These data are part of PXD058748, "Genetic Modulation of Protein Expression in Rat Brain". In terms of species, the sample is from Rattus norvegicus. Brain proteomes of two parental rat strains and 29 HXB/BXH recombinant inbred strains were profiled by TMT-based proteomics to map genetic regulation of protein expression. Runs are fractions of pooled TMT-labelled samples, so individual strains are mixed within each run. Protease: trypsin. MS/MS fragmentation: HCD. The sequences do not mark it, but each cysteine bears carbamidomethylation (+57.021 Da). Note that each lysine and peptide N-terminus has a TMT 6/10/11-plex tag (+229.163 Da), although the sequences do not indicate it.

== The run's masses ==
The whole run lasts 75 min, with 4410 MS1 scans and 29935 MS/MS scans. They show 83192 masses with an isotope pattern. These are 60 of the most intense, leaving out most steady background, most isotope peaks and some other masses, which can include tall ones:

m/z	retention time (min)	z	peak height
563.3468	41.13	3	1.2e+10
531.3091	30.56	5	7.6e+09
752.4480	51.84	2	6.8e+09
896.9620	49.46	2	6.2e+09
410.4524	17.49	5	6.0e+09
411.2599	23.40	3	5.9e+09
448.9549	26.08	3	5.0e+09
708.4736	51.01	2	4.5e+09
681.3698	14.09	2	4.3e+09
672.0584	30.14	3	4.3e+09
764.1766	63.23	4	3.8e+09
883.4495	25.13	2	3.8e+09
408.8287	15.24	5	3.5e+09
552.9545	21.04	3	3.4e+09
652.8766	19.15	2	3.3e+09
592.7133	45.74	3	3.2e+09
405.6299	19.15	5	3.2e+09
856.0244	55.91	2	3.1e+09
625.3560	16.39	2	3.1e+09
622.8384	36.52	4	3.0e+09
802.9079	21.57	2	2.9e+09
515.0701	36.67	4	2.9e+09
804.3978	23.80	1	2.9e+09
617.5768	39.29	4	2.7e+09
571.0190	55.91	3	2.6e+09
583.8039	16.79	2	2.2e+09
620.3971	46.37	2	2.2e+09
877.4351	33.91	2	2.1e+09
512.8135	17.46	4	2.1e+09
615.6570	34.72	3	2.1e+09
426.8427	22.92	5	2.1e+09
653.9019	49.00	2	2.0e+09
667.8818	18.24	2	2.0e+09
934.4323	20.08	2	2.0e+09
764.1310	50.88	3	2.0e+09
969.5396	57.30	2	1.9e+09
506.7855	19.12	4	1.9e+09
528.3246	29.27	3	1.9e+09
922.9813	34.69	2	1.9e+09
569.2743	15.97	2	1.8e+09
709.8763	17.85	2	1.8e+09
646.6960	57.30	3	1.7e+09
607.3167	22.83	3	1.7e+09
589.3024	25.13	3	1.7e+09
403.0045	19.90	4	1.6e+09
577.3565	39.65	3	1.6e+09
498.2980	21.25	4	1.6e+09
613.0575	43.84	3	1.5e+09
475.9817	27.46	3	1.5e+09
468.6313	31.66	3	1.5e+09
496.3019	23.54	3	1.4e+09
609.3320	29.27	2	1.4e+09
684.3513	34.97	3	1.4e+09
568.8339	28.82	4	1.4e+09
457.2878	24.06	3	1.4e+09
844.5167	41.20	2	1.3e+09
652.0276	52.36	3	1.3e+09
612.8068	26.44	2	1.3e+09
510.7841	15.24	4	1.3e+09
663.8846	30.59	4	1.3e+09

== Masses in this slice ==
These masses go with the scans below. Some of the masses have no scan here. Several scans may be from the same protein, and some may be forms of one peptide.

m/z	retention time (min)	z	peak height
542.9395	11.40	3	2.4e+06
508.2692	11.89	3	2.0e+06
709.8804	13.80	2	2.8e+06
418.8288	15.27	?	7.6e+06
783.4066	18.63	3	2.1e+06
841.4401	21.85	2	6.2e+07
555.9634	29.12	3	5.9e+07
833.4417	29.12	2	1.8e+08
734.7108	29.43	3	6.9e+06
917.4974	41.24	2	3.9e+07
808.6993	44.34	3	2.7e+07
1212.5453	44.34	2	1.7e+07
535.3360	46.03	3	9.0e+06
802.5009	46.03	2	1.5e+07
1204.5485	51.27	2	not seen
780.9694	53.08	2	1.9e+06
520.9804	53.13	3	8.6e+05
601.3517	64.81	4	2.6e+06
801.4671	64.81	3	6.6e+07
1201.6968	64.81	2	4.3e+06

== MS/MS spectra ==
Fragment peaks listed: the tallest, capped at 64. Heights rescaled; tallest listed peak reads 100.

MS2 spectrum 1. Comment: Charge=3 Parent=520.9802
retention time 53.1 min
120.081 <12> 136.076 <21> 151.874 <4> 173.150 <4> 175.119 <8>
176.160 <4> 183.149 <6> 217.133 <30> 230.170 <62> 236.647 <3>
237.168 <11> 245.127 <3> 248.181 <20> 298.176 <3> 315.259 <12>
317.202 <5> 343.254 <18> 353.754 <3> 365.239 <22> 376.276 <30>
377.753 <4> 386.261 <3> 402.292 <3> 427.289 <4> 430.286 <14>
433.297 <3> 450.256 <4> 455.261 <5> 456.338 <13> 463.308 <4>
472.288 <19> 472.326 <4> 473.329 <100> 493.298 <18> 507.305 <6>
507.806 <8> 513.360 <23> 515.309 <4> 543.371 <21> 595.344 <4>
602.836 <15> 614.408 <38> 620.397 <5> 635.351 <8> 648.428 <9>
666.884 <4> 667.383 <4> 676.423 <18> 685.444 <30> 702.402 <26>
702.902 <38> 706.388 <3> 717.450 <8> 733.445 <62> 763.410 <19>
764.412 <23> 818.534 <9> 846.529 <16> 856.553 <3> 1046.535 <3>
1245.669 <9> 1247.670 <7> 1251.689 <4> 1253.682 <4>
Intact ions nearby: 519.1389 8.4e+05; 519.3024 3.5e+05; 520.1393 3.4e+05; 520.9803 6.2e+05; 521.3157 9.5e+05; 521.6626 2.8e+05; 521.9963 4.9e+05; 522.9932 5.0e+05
Match: SILAAIGAYPLSR, confident
Assigned peaks: tag ion = 230.170, b4 = 614.408, b5 = 685.444, b3 = 543.371, Imm-Y = 136.076, y4 = 472.288, y7 = 763.410, b2 = 430.286, y1 = 175.119, y5 = 635.351, b1 = 317.202, y4-NH3 = 455.261, p-NH3^3+ = 515.309, y6 = 706.388, y4^2+ = 236.647, y2-NH3 = 245.127, a2 = 402.292, int PLS = 298.176

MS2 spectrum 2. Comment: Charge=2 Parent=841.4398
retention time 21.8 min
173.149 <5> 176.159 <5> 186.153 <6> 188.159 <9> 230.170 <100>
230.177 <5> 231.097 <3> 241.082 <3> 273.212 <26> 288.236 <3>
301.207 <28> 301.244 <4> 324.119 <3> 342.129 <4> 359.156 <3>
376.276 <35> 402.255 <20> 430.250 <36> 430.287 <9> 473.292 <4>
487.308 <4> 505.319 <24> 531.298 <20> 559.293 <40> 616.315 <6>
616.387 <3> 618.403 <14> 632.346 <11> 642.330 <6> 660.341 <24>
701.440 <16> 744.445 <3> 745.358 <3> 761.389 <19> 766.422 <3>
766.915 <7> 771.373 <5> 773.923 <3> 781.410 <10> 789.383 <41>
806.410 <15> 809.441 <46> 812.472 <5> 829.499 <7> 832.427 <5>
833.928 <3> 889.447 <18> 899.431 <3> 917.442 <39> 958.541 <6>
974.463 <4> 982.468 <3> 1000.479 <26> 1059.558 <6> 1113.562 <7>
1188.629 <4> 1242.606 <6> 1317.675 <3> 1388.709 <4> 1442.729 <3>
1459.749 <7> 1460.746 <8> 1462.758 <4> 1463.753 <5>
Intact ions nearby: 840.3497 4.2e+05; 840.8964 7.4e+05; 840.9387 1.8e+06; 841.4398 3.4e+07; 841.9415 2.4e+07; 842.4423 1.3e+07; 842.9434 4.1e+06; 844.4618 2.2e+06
Match: AEETEQM[+15.9949]IEK, confident
Assigned peaks: tag ion = 230.170, p-CH4SO^2+ = 809.441, b5 = 789.383, b3 = 559.293, b6 = 917.442, b2 = 430.250, y1 = 376.276, b1 = 301.207, a1 = 273.212, b7-CH4SO = 1000.479, b4 = 660.341, y2 = 505.319, a3 = 531.298, a2 = 402.255, a5 = 761.389, a6 = 889.447, y4-CH4SO = 701.440, y3 = 618.403, a4 = 632.346, y5-CH4SO = 829.499, b8-CH4SO = 1113.562, b9-CH4SO = 1242.606, y6-CH4SO = 958.541, b4-H2O = 642.330, b5-H2O = 771.373, y2-H2O = 487.308, y8-CH4SO = 1188.629, int ET = 231.097, y9-CH4SO = 1317.675, b6-H2O = 899.431, int TEQ = 359.156

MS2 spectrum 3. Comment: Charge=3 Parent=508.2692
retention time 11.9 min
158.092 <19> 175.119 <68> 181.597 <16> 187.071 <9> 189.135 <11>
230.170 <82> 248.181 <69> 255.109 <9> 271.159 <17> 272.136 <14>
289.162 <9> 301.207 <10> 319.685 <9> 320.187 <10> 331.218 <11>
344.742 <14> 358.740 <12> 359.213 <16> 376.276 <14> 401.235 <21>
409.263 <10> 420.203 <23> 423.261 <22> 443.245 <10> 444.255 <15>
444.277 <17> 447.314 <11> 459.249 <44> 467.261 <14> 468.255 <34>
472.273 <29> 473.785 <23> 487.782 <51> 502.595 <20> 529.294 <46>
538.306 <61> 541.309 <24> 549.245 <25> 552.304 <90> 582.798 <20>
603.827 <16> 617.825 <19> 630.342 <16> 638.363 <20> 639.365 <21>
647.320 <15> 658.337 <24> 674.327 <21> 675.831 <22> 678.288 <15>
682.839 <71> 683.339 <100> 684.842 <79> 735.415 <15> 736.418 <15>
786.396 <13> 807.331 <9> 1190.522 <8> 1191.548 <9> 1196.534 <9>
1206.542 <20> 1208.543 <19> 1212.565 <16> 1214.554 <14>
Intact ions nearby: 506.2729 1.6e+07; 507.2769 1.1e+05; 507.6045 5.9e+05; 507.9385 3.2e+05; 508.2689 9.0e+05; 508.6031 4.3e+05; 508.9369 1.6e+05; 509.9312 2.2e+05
Match: EKEEEMNR, confident
Assigned peaks: b5^2+ = 552.304, tag ion = 230.170, y1 = 175.119, b4^2+ = 487.782, y4 = 549.245, y3 = 420.203, b3^2+ = 423.261, p-NH3^3+ = 502.595, y7^2+ = 582.798, b6^2+ = 617.825, y1-NH3 = 158.092, b1 = 359.213, y5 = 678.288, y2-NH3 = 272.136, b2^2+ = 358.740, a1 = 331.218, y2 = 289.162, y6 = 807.331

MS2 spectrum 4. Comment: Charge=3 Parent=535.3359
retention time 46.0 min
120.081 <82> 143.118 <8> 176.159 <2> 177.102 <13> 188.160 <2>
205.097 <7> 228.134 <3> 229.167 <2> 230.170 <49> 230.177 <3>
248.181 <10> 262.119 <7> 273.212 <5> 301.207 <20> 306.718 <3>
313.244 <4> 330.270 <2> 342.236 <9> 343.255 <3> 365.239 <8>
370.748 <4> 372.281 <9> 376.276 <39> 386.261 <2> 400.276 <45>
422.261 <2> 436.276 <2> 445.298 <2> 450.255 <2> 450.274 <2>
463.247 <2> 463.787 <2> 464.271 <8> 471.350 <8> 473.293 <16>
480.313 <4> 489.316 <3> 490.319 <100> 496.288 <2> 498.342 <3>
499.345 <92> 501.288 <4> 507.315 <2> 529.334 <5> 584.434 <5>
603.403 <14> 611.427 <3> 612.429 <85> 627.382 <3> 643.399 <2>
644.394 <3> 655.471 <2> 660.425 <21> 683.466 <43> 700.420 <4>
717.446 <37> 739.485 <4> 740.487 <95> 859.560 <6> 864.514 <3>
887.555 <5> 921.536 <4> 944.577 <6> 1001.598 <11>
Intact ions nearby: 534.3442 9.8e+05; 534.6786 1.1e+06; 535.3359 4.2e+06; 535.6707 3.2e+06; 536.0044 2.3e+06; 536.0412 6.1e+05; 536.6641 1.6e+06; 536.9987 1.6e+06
Match: AVVLAGFGGLNK, confident
Assigned peaks: y2 = 490.319, b6 = 740.487, b3 = 499.345, b4 = 612.429, Imm-F = 120.081, tag ion = 230.170, b2 = 400.276, b5 = 683.466, y1 = 376.276, y5 = 717.446, y4 = 660.425, b1 = 301.207, y2-NH3 = 473.293, y3 = 603.403, int GF-CO = 177.102, b9 = 1001.598, a2 = 372.281, a3 = 471.350, int GFG = 262.119, int GF = 205.097, b8 = 944.577, a7 = 859.560, p-H2O^3+ = 529.334, a4 = 584.434, a1 = 273.212, b7 = 887.555, y5-NH3 = 700.420, y7 = 921.536, int LN = 228.134, y6 = 864.514, a5 = 655.471, y4-NH3 = 643.399

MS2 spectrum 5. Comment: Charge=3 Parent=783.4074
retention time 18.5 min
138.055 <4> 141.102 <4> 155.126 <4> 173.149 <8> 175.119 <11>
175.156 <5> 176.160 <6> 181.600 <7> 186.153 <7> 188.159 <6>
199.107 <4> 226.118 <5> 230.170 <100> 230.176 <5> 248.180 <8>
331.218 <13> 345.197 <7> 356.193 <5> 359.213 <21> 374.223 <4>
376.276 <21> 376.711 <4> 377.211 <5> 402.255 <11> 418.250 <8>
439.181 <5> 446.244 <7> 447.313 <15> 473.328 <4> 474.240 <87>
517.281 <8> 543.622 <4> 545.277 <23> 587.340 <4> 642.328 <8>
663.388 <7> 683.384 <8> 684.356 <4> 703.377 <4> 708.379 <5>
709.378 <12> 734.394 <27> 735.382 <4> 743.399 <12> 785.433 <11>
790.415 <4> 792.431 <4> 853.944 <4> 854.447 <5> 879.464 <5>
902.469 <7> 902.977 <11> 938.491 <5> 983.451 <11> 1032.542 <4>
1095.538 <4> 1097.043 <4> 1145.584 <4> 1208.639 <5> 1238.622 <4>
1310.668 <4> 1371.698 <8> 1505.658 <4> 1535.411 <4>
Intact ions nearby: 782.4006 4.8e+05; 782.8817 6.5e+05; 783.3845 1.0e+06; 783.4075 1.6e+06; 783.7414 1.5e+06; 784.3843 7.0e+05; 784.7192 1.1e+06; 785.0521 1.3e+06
Match: EDAPPEDKESESEAK, confident
Assigned peaks: tag ion = 230.170, b2 = 474.240, b3 = 545.277, b1 = 359.213, y1 = 376.276, y2 = 447.313, a1 = 331.218, y12^2+ isotope = 902.977, b7 = 983.451, y8^2+ = 683.384, a3 = 517.281, b4 = 642.328, y12^2+ = 902.469, y4 = 663.388, a2 = 446.244, int PPED = 439.181, y6 = 879.464, y11^2+ isotope = 854.447, b9^2+ = 735.382, y11^2+ = 853.944, y5 = 792.431

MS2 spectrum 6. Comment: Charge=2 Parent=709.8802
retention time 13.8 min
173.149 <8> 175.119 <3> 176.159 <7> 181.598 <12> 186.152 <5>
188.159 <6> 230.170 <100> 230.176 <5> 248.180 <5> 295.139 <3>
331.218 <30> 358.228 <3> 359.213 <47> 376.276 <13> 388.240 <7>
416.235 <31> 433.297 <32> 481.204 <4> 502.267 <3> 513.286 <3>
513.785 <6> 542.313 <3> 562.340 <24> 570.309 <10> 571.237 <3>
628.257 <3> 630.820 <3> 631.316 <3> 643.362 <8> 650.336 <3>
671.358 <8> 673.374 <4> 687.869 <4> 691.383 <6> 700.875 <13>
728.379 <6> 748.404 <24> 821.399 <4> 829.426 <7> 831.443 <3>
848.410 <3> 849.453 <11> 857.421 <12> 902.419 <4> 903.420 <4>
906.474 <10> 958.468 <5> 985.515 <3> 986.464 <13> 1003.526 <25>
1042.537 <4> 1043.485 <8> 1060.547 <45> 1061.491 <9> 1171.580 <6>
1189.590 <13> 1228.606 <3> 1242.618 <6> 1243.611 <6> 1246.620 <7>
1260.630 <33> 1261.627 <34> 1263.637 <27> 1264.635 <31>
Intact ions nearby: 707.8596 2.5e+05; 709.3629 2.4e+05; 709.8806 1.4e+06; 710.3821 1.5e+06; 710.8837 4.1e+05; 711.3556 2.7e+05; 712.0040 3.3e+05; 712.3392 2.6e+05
Match: EGPGTGEEGK, confident
Assigned peaks: tag ion = 230.170, b1 = 359.213, y9 = 1060.547, y2 = 433.297, b2 = 416.235, a1 = 331.218, y8 = 1003.526, y5 = 748.404, y3 = 562.340, p-H2O^2+ = 700.875, b8 = 986.464, y1 = 376.276, b7 = 857.421, y6 = 849.453, y7 = 906.474, b4 = 570.309, a5 = 643.362, b5 = 671.358, b9 = 1043.485, a2 = 388.240, a7 = 829.426, b6 = 728.379, y4 = 691.383, a8 = 958.468, y9-H2O = 1042.537, y4-H2O = 673.374, b3 = 513.286, y8-H2O = 985.515, a4 = 542.313, y6-H2O = 831.443, y8^2+ = 502.267, int PGTGEE = 571.237

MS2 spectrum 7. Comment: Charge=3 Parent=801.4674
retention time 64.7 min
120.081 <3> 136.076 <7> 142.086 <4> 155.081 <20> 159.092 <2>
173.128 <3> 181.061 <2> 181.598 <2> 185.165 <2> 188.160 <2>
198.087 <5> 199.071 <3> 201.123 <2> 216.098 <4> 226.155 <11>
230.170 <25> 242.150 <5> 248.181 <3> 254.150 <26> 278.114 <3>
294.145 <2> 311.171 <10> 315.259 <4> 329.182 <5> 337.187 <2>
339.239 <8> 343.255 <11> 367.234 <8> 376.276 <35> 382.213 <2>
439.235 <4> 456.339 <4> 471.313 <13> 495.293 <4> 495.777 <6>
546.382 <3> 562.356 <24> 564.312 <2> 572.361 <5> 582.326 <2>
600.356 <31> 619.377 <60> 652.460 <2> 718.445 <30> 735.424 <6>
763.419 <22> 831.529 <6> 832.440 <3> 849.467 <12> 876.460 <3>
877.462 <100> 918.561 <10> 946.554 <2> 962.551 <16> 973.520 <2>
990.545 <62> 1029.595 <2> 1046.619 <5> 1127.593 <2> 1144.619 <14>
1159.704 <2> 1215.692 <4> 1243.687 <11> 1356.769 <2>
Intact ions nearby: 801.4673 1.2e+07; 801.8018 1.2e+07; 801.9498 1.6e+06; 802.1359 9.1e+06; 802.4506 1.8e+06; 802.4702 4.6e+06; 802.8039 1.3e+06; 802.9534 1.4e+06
Match: LQEYNIPGVIQSLVGWK, confident
Assigned peaks: b5 = 877.462, b6 = 990.545, y3 = 619.377, y1 = 376.276, b3 = 600.356, y4 = 718.445, int PGV = 254.150, tag ion = 230.170, y2 = 562.356, b4 = 763.419, int PG = 155.081, a6 = 962.551, b8 = 1144.619, b2 = 471.313, a5 = 849.467, b1 = 343.255, b9 = 1243.687, y6 = 918.561, int IQS-H2O = 311.171, int IPGV = 367.234, Imm-Y = 136.076, y5 = 831.529, a4 = 735.424, int QS-H2O = 198.087, a3 = 572.361, int IQ = 242.150, int IQS = 329.182, y7 = 1046.619, a1 = 315.259, int PGVIQ = 495.293, a9 = 1215.692, int QS = 216.098, int YN = 278.114, int SL-CO = 173.128, Imm-W = 159.092, y7-NH3 = 1029.595, b8-NH3 = 1127.593, b10 = 1356.769, b6-NH3 = 973.520, int SL = 201.123, y8 = 1159.704, int PGVIQS = 582.326

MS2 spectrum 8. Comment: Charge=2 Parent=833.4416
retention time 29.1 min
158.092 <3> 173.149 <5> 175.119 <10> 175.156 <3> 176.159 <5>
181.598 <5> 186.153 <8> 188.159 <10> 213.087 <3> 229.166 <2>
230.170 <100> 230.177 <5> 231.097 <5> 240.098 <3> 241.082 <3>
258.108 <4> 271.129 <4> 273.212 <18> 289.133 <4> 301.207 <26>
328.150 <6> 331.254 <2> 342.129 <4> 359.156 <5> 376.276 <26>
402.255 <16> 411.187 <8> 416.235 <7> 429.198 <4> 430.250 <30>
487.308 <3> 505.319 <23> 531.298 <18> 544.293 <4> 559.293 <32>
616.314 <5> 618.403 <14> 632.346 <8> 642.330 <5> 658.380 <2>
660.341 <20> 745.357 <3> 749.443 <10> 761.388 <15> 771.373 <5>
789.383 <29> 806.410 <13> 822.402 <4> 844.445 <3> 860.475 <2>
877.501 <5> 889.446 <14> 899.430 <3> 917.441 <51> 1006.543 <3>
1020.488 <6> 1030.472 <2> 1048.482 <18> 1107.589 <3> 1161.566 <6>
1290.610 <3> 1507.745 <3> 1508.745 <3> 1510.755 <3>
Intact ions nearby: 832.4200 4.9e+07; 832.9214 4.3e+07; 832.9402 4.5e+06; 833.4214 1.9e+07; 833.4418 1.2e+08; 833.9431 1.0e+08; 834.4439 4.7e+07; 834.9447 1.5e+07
Relative to scan 2, the neutral mass is about 16.00 Da lighter. Recurring here: scan 2's b2, b3, b4, b5, b6, y1, y2 and y3.
Match: AEETEQMIEK, confident
Assigned peaks: tag ion = 230.170, b6 = 917.441, b3 = 559.293, b2 = 430.250, b5 = 789.383, b1 = 301.207, y1 = 376.276, y2 = 505.319, b4 = 660.341, b7 = 1048.482, a1 = 273.212, a3 = 531.298, a2 = 402.255, a5 = 761.388, a6 = 889.446, y3 = 618.403, y4 = 749.443, a4 = 632.346, a7 = 1020.488, b8 = 1161.566, y5 = 877.501, int TEQ = 359.156, b4-H2O = 642.330, int ET = 231.097, b5-H2O = 771.373, int EQ = 258.108, int EQ-H2O = 240.098, y7 = 1107.589, y6 = 1006.543, b9 = 1290.610, b6-H2O = 899.430, y2-H2O = 487.308, int ET-H2O = 213.087, y5-NH3 = 860.475, b7-H2O = 1030.472

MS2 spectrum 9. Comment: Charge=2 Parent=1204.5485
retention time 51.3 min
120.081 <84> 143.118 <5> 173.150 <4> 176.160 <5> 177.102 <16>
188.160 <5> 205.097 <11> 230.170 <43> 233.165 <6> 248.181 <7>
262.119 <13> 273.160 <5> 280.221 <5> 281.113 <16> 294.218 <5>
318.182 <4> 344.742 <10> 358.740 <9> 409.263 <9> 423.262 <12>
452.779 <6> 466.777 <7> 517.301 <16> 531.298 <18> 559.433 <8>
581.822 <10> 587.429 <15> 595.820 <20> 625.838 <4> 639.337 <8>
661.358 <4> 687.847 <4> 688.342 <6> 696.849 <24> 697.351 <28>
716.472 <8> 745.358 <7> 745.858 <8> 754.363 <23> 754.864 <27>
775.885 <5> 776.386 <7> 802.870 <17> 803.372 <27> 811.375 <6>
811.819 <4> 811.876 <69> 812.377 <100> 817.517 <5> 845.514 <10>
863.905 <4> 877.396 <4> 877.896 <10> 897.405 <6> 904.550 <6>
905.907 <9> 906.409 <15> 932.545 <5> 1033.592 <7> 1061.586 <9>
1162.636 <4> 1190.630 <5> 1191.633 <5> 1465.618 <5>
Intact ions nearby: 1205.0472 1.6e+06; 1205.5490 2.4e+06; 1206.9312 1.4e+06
Match: KEESEESDDDMGFGLFD, confident
Assigned peaks: b10^2+ isotope = 812.377, Imm-F = 120.081, b10^2+ = 811.876, tag ion = 230.170, b8^2+ isotope = 697.351, b9^2+ isotope = 754.864, b10-H2O^2+ isotope = 803.372, b8^2+ = 696.849, b9^2+ = 754.363, b10-H2O^2+ = 802.870, int GF-CO = 177.102, y2 = 281.113, b12^2+ isotope = 906.409, b1 = 587.429, int GFG = 262.119, int GF = 205.097, b3 = 845.514, b12^2+ = 905.907, b5 = 1061.586, b2 = 716.472, a1 = 559.433, b9-H2O^2+ isotope = 745.858, b9-H2O^2+ = 745.358, a5 = 1033.592, b8-NH3^2+ = 688.342, a4 = 904.550, b6 isotope = 1191.633, b4 = 932.545, b6 = 1190.630, a3 = 817.517, b11^2+ = 877.396, a6 = 1162.636, b8-H2O^2+ = 687.847, int FGL = 318.182

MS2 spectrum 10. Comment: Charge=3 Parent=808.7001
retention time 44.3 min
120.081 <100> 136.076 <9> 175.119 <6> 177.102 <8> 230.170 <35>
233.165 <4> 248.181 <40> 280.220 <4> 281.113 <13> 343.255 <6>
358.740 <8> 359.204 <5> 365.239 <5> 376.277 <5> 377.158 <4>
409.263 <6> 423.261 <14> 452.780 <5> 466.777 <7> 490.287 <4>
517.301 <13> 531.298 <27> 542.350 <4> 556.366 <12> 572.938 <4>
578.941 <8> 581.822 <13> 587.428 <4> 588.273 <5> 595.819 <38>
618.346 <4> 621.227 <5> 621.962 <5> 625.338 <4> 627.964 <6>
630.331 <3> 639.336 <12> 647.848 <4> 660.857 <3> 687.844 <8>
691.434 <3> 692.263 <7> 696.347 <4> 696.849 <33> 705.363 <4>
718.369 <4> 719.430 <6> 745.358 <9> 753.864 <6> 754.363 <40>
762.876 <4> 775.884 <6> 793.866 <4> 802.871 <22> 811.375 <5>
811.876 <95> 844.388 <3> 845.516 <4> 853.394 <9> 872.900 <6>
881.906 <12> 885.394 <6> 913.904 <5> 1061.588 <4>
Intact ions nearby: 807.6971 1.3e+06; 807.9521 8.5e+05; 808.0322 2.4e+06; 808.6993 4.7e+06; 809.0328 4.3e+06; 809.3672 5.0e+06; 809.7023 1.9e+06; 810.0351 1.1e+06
Compared with scan 9, this peptide measures about 16.00 Da heavier. Shared peaks include scan 9's b1, b3, b5, b8^2+, b9^2+, b10^2+ and y2. Moved by the same mass, divided by the ion's charge: that scan's b11^2+ to 885.394, b12^2+ to 913.904.
Match: KEESEESDDDM[+15.9949]GFGLFD, confident
Assigned peaks: Imm-F = 120.081, b10^2+ = 811.876, b9^2+ = 754.363, b6^2+ = 595.819, tag ion = 230.170, b8^2+ = 696.849, b5^2+ = 531.298, b10-H2O^2+ = 802.871, b3^2+ = 423.261, y2 = 281.113, b7^2+ = 639.336, b9-H2O^2+ = 745.358, b8-H2O^2+ = 687.844, b2^2+ = 358.740, b4^2+ = 466.777, b11^2+ = 885.394, b12^2+ = 913.904, b1 = 587.428, b5 = 1061.588, b3 = 845.516, b7-H2O^2+ = 630.331

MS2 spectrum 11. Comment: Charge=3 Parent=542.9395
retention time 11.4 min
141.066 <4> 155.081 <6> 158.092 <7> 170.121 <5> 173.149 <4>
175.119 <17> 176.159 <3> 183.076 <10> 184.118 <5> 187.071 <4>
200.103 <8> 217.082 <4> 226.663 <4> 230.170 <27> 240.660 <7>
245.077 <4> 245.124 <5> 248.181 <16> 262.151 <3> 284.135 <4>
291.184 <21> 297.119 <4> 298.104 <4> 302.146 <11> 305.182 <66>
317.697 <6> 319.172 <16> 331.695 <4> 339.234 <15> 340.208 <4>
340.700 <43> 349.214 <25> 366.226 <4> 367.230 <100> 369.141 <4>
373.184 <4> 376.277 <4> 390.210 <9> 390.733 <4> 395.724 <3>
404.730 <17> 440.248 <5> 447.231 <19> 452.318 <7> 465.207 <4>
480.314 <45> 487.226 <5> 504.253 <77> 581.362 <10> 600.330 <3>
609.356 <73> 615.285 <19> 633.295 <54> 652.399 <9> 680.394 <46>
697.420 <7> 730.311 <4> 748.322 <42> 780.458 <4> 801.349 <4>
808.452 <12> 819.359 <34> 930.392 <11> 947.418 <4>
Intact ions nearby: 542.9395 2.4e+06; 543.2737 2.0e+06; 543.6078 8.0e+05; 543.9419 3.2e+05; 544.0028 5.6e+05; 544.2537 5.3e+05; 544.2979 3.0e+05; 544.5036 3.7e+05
Match: HLEAQADEGGAGSR, confident
Assigned peaks: b1 = 367.230, y6 = 504.253, b3 = 609.356, b3^2+ = 305.182, y7 = 633.295, b4 = 680.394, b2 = 480.314, b4^2+ = 340.700, y8 = 748.322, y9 = 819.359, tag ion = 230.170, y7-H2O = 615.285, y5 = 447.231, b5^2+ = 404.730, y1 = 175.119, y3 = 319.172, a1 = 339.234, b5 = 808.452, y3-NH3 = 302.146, y10-NH3 = 930.392, a3 = 581.362, y4 = 390.210, a4 = 652.399, int AQ = 200.103, b2^2+ = 240.660, a2 = 452.318, y1-NH3 = 158.092, b1^2+ = 184.118, y6-NH3 = 487.226, b6^2+ = 440.248, y2-NH3 = 245.124, int DE = 245.077, int DE-CO = 217.082, y8-H2O = 730.311, y10-H2O^2+ = 465.207, y10 = 947.418, y9-H2O = 801.349, b4-H2O^2+ = 331.695, a5 = 780.458, int AD = 187.071, y4-NH3 = 373.184, b5-H2O^2+ = 395.724, y2 = 262.151

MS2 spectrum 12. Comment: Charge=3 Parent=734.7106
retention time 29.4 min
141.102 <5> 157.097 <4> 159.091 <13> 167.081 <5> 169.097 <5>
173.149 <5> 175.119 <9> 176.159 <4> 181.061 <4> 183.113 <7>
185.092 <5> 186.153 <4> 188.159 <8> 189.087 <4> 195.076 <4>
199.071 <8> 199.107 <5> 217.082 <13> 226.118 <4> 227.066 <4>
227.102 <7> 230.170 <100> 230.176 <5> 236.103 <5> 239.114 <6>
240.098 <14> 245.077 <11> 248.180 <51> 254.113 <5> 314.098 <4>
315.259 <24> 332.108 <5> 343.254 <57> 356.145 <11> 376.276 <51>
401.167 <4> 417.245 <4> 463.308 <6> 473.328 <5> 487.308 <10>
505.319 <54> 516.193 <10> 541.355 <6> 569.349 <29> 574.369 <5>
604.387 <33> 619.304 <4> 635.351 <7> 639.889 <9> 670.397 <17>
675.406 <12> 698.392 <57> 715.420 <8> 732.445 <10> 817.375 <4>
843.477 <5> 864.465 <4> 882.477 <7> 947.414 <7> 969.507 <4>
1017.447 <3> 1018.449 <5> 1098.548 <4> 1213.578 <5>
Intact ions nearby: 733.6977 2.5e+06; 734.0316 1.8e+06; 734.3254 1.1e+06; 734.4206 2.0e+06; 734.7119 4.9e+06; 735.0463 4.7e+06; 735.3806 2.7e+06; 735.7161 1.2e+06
Match: LPEEPSSEDEQQVEK, confident
Assigned peaks: tag ion = 230.170, b1 = 343.254, b4 = 698.392, y2 = 505.319, y1 = 376.276, y3 = 604.387, b3 = 569.349, a1 = 315.259, a4 = 670.397, int SE = 217.082, int PEE = 356.145, int ED = 245.077, int PSSED = 516.193, y4 = 732.445, y2-H2O = 487.308, y4-NH3 = 715.420, int SE-H2O = 199.071, int PE = 227.102, b6 = 882.477, a3 = 541.355, int PS = 185.092, int PE-CO = 199.107, int SED = 332.108, y5-NH3 = 843.477, b9 = 1213.578, int PS-H2O = 167.081, b6-H2O = 864.465, int SE-CO = 189.087, int ED-H2O = 227.066, int EPSS = 401.167, b7 = 969.507, int PS-CO = 157.097, b8 = 1098.548, int SED-H2O = 314.098

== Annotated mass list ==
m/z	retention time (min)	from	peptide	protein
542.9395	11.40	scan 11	HLEAQADEGGAGSR	Ano8
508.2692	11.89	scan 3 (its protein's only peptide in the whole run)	EKEEEMNR	Wdr70 (rests on one peptide)
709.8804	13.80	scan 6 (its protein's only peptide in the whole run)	EGPGTGEEGK	Exoc8 (rests on one peptide)
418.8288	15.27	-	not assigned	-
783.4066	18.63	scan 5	EDAPPEDKESESEAK	Cds2
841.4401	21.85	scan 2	AEETEQM[+15.9949]IEK	Vat1l
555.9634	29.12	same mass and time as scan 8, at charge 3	AEETEQMIEK	Vat1l
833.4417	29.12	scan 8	AEETEQMIEK	Vat1l
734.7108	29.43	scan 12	LPEEPSSEDEQQVEK	Itsn1
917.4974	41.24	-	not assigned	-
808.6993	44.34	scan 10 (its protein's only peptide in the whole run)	KEESEESDDDM[+15.9949]GFGLFD	Rplp2 (rests on one peptide)
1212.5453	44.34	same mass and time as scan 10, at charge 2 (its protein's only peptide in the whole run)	KEESEESDDDM[+15.9949]GFGLFD	Rplp2 (rests on one peptide)
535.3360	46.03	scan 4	AVVLAGFGGLNK	Vat1l
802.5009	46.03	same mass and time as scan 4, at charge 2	AVVLAGFGGLNK	Vat1l
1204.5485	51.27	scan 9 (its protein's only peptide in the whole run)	KEESEESDDDMGFGLFD	Rplp2 (rests on one peptide)
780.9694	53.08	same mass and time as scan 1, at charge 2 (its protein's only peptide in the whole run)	SILAAIGAYPLSR	Caly (rests on one peptide)
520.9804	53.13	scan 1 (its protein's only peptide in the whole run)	SILAAIGAYPLSR	Caly (rests on one peptide)
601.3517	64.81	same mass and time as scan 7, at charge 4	LQEYNIPGVIQSLVGWK	Cds2
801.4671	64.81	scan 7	LQEYNIPGVIQSLVGWK	Cds2
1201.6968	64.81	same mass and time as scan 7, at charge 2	LQEYNIPGVIQSLVGWK	Cds2

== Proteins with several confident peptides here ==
- Scans 2, 4 and 8: 2 peptides of Vesicle amine transport 1-like (Vat1l, M0R3N4). These scans cover residues 9-18 and 42-53 of its 417 residues.
- Scans 5 and 7: 2 peptides of Phosphatidate cytidylyltransferase 2 (Cds2, Q91XU8). These scans cover residues 11-25 and 311-327 of its 443 residues.